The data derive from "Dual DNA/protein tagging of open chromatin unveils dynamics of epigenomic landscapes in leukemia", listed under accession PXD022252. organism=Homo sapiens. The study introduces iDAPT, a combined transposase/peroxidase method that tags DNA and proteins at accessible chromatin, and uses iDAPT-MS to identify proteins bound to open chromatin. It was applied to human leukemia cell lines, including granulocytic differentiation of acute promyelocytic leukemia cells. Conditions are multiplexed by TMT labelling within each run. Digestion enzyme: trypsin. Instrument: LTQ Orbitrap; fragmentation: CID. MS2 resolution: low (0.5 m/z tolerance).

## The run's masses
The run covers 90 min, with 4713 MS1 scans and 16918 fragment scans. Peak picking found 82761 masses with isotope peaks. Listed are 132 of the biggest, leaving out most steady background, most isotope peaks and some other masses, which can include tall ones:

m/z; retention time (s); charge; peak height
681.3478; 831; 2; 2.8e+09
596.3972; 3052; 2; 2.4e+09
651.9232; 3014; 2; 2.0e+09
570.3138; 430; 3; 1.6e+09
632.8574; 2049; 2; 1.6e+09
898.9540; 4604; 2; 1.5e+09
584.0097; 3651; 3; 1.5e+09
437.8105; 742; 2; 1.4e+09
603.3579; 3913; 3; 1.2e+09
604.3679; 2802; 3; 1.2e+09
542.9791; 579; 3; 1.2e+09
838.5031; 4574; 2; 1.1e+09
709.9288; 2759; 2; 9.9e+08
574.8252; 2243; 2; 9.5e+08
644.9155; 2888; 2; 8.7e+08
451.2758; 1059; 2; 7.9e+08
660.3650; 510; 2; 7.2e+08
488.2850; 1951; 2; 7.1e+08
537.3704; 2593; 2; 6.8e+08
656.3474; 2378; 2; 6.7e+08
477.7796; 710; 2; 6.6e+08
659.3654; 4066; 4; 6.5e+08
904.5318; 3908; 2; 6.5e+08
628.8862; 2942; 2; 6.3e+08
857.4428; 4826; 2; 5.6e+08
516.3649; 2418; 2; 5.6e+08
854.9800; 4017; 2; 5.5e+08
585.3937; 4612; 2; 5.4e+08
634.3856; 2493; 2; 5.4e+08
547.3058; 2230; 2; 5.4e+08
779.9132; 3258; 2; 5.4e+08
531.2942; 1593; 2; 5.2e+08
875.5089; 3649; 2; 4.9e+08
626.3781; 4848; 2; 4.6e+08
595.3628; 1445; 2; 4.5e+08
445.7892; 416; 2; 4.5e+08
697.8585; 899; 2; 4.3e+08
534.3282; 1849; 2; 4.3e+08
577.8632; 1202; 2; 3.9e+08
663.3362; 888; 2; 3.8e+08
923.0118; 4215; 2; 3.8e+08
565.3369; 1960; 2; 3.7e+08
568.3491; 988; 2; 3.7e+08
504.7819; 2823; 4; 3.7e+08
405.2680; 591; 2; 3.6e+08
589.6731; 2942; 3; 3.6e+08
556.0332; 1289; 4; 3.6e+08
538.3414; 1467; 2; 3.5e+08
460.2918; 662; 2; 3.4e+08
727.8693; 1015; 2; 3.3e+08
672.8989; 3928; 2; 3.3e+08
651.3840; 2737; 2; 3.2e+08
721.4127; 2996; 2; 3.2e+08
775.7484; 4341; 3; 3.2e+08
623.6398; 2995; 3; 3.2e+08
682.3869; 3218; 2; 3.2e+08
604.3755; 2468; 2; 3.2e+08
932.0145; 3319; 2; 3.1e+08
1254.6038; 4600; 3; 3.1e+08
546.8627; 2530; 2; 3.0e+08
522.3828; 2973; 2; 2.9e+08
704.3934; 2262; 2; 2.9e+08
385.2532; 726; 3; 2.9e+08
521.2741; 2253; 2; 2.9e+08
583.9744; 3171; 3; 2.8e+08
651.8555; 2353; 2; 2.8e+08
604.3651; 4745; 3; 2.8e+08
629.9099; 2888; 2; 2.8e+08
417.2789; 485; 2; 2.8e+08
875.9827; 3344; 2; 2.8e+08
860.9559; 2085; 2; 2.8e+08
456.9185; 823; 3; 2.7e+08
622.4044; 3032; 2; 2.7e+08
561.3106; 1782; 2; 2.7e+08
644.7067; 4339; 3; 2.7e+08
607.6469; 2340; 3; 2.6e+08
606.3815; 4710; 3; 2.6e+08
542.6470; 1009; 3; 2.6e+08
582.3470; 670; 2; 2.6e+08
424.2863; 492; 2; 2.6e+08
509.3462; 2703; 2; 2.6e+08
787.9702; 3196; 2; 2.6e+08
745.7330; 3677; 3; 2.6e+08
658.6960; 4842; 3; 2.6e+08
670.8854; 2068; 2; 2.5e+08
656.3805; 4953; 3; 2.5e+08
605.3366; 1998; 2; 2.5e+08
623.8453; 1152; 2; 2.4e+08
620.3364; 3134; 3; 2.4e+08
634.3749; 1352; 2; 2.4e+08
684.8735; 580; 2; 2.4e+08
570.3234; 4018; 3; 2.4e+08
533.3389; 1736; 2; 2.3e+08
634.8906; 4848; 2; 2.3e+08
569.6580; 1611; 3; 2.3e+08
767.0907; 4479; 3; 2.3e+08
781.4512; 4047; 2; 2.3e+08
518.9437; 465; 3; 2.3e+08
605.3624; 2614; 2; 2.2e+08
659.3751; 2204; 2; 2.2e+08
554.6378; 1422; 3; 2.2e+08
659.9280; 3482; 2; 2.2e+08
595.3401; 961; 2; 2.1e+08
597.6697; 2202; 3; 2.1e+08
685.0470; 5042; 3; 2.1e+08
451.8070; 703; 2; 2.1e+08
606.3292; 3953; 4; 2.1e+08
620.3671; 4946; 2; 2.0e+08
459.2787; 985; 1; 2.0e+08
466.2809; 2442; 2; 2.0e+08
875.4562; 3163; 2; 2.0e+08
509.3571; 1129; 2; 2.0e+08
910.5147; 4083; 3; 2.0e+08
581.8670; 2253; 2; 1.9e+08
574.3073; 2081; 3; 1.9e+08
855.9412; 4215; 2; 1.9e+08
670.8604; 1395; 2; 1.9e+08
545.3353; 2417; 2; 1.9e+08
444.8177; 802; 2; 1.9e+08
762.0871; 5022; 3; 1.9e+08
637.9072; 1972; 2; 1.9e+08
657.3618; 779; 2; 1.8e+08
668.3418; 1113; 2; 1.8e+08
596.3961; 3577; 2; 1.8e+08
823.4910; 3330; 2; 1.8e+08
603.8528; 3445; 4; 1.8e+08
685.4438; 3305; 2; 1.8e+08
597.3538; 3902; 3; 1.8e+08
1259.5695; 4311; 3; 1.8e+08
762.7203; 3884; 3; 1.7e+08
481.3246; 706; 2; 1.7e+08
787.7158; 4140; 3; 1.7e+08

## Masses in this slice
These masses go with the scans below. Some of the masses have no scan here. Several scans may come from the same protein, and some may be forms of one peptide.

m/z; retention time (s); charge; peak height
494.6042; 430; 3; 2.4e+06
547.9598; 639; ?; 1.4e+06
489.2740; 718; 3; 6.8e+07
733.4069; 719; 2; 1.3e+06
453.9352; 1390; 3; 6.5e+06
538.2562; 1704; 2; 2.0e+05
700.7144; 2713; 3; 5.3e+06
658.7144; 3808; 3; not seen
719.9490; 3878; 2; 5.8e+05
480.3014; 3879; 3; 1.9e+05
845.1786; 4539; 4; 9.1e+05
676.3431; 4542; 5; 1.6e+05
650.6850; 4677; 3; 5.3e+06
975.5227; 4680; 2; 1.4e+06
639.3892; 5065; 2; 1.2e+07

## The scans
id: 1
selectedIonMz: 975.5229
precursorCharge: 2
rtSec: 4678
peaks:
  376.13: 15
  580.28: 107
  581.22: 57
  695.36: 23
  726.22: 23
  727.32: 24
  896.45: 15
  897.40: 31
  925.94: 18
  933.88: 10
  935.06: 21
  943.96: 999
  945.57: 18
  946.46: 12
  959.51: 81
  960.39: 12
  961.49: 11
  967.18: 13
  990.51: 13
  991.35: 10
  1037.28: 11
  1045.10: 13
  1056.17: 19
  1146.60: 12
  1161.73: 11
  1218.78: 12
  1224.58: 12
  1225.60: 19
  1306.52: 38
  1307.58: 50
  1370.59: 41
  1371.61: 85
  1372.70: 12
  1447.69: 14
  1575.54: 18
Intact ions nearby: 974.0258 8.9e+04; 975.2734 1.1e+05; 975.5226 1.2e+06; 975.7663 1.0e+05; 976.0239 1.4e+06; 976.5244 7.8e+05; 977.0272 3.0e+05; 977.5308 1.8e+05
Peaks accounted for:
580.28 y3
1370.59 b10
695.36 y4
726.22 b4
Leading candidate: [TMT6plex]-GFYEGIM[Oxidation]LVDGFK[TMT6plex], 0.90
From: Leucine--tRNA ligase, cytoplasmic (LARS1, Q9P2J5)

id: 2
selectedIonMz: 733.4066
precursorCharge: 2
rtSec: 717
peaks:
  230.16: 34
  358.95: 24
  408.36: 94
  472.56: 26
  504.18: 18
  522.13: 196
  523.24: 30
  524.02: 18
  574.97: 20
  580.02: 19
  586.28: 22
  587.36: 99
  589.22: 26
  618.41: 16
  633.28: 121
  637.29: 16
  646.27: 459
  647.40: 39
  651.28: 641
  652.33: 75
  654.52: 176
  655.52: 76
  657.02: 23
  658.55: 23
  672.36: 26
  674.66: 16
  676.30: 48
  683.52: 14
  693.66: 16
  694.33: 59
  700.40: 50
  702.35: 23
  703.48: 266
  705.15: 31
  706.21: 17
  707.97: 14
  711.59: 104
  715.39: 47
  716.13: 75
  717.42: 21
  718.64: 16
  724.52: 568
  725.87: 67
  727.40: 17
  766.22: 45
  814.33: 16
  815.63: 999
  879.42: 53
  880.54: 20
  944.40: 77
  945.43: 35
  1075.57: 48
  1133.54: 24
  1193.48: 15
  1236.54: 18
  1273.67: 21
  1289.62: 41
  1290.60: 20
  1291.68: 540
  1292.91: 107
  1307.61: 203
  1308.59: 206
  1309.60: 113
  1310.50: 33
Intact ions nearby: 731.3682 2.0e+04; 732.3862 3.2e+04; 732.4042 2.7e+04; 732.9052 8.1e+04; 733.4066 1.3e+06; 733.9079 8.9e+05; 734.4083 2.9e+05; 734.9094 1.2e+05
Peaks accounted for:
815.63 b3
651.28 y5
724.52 precursor-H2O++
1291.68 b7
646.27 b7++
522.13 y4
633.28 y5-H2O
587.36 b1
944.40 b4
652.33 y5 isotope
879.42 y7
700.40 b2
1075.57 b5
766.22 y6
945.43 b4 isotope
523.24 y4 isotope
672.36 a2
1273.67 b7-H2O
880.54 y7 isotope
Leading candidate: [TMT6plex]-K[TMT6plex]LDEMTDR, 0.99
From: Probable ATP-dependent RNA helicase DDX23 (DDX23, Q9BUQ8)

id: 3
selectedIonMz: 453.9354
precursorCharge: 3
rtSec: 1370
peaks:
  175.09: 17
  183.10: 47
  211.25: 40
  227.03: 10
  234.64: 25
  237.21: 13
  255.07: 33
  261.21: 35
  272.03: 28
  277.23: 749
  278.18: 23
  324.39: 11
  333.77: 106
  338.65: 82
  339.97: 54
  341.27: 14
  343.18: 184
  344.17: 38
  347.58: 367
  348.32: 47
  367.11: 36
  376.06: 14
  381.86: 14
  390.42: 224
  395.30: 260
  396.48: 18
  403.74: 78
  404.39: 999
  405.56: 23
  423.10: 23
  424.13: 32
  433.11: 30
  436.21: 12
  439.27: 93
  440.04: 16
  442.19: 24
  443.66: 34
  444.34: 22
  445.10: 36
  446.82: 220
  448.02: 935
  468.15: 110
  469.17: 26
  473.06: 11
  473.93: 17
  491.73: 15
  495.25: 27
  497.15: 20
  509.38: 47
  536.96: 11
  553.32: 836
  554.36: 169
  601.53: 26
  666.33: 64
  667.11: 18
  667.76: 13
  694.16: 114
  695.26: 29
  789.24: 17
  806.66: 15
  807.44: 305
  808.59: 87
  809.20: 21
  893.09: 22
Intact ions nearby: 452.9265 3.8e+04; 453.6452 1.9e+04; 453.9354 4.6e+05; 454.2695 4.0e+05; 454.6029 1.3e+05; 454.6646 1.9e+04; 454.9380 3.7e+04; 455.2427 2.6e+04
Peaks accounted for:
404.39 b5++
448.02 precursor-H2O+++
553.32 y5
277.23 y5++
347.58 b4++
807.44 b5
395.30 b5-H2O++
446.82 y8++
343.18 y3
554.36 y5 isotope
468.15 b2
333.77 y6++
439.27 y4-NH3
808.59 b5 isotope
338.65 b4-H2O++
666.33 y6
509.38 b7++
367.11 b1
443.66 b6-H2O++
255.07 y2-NH3
272.03 y2
469.17 b2 isotope
234.64 b2++
Leading candidate: [TMT6plex]-HTPELPLAPR, 0.99
From: Nuclear receptor corepressor 2 (NCOR2, Q9Y618)

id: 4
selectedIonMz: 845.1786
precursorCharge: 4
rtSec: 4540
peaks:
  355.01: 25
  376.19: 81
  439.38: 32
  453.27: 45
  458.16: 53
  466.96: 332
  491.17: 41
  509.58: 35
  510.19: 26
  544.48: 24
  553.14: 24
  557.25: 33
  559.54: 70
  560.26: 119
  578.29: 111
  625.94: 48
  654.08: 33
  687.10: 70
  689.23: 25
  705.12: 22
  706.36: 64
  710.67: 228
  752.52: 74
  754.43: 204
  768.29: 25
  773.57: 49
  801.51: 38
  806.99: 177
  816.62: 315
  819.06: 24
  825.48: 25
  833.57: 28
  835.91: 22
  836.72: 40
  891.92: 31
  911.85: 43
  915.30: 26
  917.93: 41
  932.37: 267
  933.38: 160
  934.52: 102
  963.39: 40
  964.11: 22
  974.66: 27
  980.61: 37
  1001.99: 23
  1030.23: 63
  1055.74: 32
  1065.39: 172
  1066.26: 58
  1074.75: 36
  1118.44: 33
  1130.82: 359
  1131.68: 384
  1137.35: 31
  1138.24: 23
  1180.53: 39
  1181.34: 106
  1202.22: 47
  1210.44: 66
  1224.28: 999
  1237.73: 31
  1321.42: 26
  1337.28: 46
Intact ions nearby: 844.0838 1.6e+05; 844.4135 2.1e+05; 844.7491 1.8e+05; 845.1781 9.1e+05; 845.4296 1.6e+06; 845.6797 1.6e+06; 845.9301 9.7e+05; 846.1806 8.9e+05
Peaks accounted for:
1130.82 b17++
466.96 y6++
932.37 y6
710.67 b16+++ or y10++
754.43 b17+++
1065.39 b16++
933.38 y6 isotope
560.26 y3-H2O
578.29 y3
376.19 y1
706.36 y4
458.16 b2
453.27 b6++
491.17 y2
1180.53 y17++
557.25 b3
1118.44 y7
768.29 b5
835.91 y12++
Leading candidate: [TMT6plex]-DLVPNHLSYYLYNHVAMWPEQSDK[TMT6plex], 0.99
From: Leucine--tRNA ligase, cytoplasmic (LARS1, Q9P2J5)

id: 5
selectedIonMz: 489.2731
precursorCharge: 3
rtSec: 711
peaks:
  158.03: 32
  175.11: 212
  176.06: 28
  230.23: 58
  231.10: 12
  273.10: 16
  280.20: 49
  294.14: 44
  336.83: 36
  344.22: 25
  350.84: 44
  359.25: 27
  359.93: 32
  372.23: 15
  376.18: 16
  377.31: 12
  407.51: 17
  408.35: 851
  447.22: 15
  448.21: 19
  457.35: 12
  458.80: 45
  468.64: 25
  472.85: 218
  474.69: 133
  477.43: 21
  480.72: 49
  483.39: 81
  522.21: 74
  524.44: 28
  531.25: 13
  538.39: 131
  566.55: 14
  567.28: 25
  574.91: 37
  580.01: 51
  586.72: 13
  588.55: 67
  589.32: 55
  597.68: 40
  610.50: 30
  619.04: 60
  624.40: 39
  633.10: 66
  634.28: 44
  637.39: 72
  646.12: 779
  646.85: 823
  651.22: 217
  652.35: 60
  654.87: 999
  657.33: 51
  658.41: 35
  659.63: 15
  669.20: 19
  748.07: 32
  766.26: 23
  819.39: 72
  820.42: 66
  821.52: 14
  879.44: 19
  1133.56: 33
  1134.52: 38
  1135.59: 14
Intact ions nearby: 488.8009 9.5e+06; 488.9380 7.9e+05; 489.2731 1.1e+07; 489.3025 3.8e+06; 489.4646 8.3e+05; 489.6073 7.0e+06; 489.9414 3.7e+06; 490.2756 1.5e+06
The same neutral mass as scan 2, in a different charge state and at about the same time. The peaks in common include that scan's y4, y5, y6 and y7.
Peaks accounted for:
408.35 b3++
646.85 b7++
472.85 b4++
651.22 y5
175.11 y1
538.39 b5++
483.39 precursor-H2O+++
522.21 y4
652.35 y5 isotope
350.84 b2++
158.03 y1-NH3
766.26 y6
879.44 y7
Leading candidate: [TMT6plex]-K[TMT6plex]LDEMTDR, 0.99
From: Probable ATP-dependent RNA helicase DDX23 (DDX23, Q9BUQ8)

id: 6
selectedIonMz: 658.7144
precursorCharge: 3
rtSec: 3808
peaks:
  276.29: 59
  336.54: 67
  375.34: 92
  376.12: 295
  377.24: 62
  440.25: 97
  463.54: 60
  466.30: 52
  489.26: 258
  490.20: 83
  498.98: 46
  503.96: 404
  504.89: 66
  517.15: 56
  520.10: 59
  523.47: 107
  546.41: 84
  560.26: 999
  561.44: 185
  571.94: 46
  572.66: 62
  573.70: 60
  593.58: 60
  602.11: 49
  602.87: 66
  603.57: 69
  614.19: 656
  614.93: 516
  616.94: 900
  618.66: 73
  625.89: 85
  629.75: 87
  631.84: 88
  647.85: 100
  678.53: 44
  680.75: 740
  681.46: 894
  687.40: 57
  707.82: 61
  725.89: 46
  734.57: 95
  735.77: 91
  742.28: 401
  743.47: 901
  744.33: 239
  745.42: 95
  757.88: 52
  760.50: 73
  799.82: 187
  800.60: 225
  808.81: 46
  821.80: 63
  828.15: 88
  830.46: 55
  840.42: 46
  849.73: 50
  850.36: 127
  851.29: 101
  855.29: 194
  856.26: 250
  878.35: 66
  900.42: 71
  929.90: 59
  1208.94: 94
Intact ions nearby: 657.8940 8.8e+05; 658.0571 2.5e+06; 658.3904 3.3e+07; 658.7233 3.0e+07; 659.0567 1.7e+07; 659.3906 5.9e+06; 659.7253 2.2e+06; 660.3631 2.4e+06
Peaks accounted for:
560.26 b8++
616.94 b9++
680.75 b10++
614.19 y6
503.96 b7++
742.28 y7
800.60 b13++
855.29 y8
850.36 b14++ or a6
375.34 y3
900.42 b15++
878.35 b6
517.15 y5
466.30 b2
Leading candidate: [TMT6plex]-HVPSLDQILQPAAVTR, 0.99
From: Zinc finger FYVE domain-containing protein 26 (ZFYVE26, Q68DK2)

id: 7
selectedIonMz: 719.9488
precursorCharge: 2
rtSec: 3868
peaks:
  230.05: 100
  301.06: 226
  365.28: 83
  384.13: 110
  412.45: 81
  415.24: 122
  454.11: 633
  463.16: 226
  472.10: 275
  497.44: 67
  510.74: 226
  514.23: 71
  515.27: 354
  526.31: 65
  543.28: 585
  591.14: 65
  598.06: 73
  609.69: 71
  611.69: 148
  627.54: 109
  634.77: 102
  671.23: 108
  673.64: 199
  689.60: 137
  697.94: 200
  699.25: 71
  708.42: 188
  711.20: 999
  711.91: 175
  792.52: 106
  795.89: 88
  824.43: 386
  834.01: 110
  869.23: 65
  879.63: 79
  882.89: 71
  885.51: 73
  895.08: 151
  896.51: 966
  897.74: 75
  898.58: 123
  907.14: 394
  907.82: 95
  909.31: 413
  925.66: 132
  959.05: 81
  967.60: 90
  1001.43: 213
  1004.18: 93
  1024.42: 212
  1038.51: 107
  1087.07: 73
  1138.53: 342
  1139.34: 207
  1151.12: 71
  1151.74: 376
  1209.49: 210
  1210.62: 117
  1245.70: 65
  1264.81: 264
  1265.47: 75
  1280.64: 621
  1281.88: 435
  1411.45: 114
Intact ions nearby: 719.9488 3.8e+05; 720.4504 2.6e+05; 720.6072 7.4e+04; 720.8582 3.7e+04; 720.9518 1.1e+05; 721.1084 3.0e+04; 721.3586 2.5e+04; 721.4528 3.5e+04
Peaks accounted for:
896.51 y8
454.11 b3-H2O
543.28 b4
824.43 b7
1151.74 b10
515.27 a4
1138.53 y11
472.10 b3
1264.81 b11
301.06 b1
1024.42 y10
1139.34 y11 isotope
925.66 b8
415.24 b2
384.13 y3-NH3
1038.51 b9
967.60 y9
879.63 y8-NH3
514.23 y4
497.44 y4-NH3
526.31 b4-NH3
Leading candidate: [TMT6plex]-ANGAPAITLLIR, 0.99
From: FACT complex subunit SPT16 (SUPT16H, Q9Y5B9)

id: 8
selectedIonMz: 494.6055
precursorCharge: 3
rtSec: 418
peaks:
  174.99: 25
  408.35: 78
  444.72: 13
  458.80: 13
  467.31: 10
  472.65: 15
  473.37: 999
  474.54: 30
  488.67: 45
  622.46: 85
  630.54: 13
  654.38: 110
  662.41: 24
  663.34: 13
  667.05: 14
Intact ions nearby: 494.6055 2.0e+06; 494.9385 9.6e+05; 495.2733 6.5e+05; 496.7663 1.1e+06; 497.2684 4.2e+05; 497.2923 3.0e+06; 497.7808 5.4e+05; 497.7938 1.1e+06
Relative to scan 5, the neutral mass is about 16.00 Da heavier. Recurring here: that scan's b3++ and y1. Shifted by that mass, divided by the ion's charge: scan 5's b7++ to 654.38.
Peaks accounted for:
654.38 b7++
408.35 b3++
488.67 precursor-H2O+++
174.99 y1
Leading candidate: [TMT6plex]-K[TMT6plex]LDEM[Oxidation]TDR, 0.90
From: Probable ATP-dependent RNA helicase DDX23 (DDX23, Q9BUQ8)

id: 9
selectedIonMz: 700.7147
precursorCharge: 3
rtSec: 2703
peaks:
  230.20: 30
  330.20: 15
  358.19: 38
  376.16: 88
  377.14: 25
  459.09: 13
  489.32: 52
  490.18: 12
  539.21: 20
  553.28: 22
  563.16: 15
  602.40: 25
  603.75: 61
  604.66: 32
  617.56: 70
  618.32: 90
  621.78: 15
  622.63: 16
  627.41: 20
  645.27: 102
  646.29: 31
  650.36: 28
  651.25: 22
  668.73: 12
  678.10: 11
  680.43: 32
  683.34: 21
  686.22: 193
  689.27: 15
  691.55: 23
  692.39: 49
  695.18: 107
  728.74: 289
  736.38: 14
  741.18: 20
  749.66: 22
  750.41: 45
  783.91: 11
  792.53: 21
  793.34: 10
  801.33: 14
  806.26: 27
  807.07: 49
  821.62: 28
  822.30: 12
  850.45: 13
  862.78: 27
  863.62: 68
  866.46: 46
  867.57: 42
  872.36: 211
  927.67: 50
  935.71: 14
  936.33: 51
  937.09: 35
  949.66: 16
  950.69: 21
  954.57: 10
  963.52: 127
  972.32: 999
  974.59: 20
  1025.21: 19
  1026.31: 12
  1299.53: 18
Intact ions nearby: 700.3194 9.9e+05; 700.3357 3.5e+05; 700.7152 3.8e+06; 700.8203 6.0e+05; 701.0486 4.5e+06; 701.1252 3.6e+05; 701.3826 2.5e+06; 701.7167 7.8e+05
Peaks accounted for:
728.74 y11++
872.36 y14++
645.27 b4
376.16 y1
489.32 y2
866.46 y5
646.29 b4 isotope
821.62 y13++
650.36 y9++
806.26 b13++
377.14 y1 isotope
602.40 y3
801.33 b6
490.18 y2 isotope
Leading candidate: [TMT6plex]-QTGEGVGPQEYTLLK[TMT6plex] plus a sodium ion in place of a proton (+21.982 Da), site not determined, 0.90
From: Leucine--tRNA ligase, cytoplasmic (LARS1, Q9P2J5)

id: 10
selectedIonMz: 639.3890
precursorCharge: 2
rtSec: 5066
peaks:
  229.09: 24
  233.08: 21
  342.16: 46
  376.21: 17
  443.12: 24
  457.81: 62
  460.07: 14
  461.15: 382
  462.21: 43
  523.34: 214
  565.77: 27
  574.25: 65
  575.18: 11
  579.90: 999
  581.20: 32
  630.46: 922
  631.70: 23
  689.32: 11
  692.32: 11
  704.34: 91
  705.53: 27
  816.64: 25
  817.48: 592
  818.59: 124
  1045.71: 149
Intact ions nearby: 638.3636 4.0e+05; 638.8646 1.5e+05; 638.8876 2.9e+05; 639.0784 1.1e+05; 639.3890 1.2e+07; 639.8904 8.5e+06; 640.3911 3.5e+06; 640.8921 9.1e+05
Peaks accounted for:
630.46 precursor-H2O++
817.48 b5
461.15 y4
1045.71 b7
818.59 b5 isotope
704.34 b4
574.25 y5
462.21 y4 isotope
705.53 b4 isotope
443.12 y4-H2O
233.08 y2
575.18 y5 isotope
Leading candidate: [TMT6plex]-VIYVLPMLT, 0.80
From: Leucine--tRNA ligase, cytoplasmic (LARS1, Q9P2J5), if the peptide is right

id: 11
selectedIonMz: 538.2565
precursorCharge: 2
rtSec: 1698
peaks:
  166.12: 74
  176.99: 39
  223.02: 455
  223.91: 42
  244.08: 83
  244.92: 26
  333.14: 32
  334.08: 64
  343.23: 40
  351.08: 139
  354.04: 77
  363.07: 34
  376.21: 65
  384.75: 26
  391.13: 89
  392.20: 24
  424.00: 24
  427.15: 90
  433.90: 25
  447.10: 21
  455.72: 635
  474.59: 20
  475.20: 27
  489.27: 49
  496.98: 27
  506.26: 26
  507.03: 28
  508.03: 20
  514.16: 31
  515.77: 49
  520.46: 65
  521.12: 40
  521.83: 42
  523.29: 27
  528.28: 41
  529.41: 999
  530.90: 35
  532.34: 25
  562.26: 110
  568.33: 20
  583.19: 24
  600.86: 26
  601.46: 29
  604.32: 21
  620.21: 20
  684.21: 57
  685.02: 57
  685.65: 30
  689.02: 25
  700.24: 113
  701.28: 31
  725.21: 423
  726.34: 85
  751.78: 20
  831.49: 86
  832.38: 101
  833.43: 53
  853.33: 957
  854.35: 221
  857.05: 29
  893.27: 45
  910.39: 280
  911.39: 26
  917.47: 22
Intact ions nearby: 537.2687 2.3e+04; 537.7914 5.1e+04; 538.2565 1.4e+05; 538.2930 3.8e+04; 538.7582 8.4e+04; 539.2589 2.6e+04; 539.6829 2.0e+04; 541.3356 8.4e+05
Peaks accounted for:
529.41 precursor-H2O++
853.33 b5
223.02 y2
725.21 b4
910.39 b6
854.35 b5 isotope
351.08 y3
562.26 b3
726.34 b4 isotope
166.12 y1
334.08 y3-NH3
893.27 b6-NH3
333.14 y3-H2O
514.16 y4
475.20 b2
911.39 b6 isotope
583.19 y5-H2O
447.10 a2
Leading candidate: [TMT6plex]-NMSYQGF, 0.98
From: Leucine--tRNA ligase, cytoplasmic (LARS1, Q9P2J5)

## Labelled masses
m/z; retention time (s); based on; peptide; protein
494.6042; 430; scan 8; [TMT6plex]-K[TMT6plex]LDEM[Oxidation]TDR; DDX23
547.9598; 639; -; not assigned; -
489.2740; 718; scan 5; [TMT6plex]-K[TMT6plex]LDEMTDR; DDX23
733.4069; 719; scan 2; [TMT6plex]-K[TMT6plex]LDEMTDR; DDX23
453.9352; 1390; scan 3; [TMT6plex]-HTPELPLAPR; NCOR2
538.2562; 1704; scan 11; [TMT6plex]-NMSYQGF; LARS1
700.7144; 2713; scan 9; [TMT6plex]-QTGEGVGPQEYTLLK[TMT6plex] with a sodium ion in place of a proton (+21.982 Da) (unlocalised); LARS1
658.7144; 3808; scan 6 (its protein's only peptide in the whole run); [TMT6plex]-HVPSLDQILQPAAVTR; ZFYVE26 (rests on one peptide)
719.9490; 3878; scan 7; [TMT6plex]-ANGAPAITLLIR; SUPT16H
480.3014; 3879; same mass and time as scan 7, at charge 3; [TMT6plex]-ANGAPAITLLIR; SUPT16H
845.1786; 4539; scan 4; [TMT6plex]-DLVPNHLSYYLYNHVAMWPEQSDK[TMT6plex]; LARS1
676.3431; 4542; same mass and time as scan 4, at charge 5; [TMT6plex]-DLVPNHLSYYLYNHVAMWPEQSDK[TMT6plex]; LARS1
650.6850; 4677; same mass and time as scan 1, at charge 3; [TMT6plex]-GFYEGIM[Oxidation]LVDGFK[TMT6plex]; LARS1
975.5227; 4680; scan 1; [TMT6plex]-GFYEGIM[Oxidation]LVDGFK[TMT6plex]; LARS1
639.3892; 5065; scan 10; [TMT6plex]-VIYVLPMLT (uncertain); LARS1, if the peptide is right

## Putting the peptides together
- Scans 1, 4, 9 and 11: 4 peptides of Leucine--tRNA ligase, cytoplasmic (LARS1, Q9P2J5). These scans cover residues 254-268, 333-339, 471-483 and 676-699 of its 1176 residues. Scan 10 may belong here too.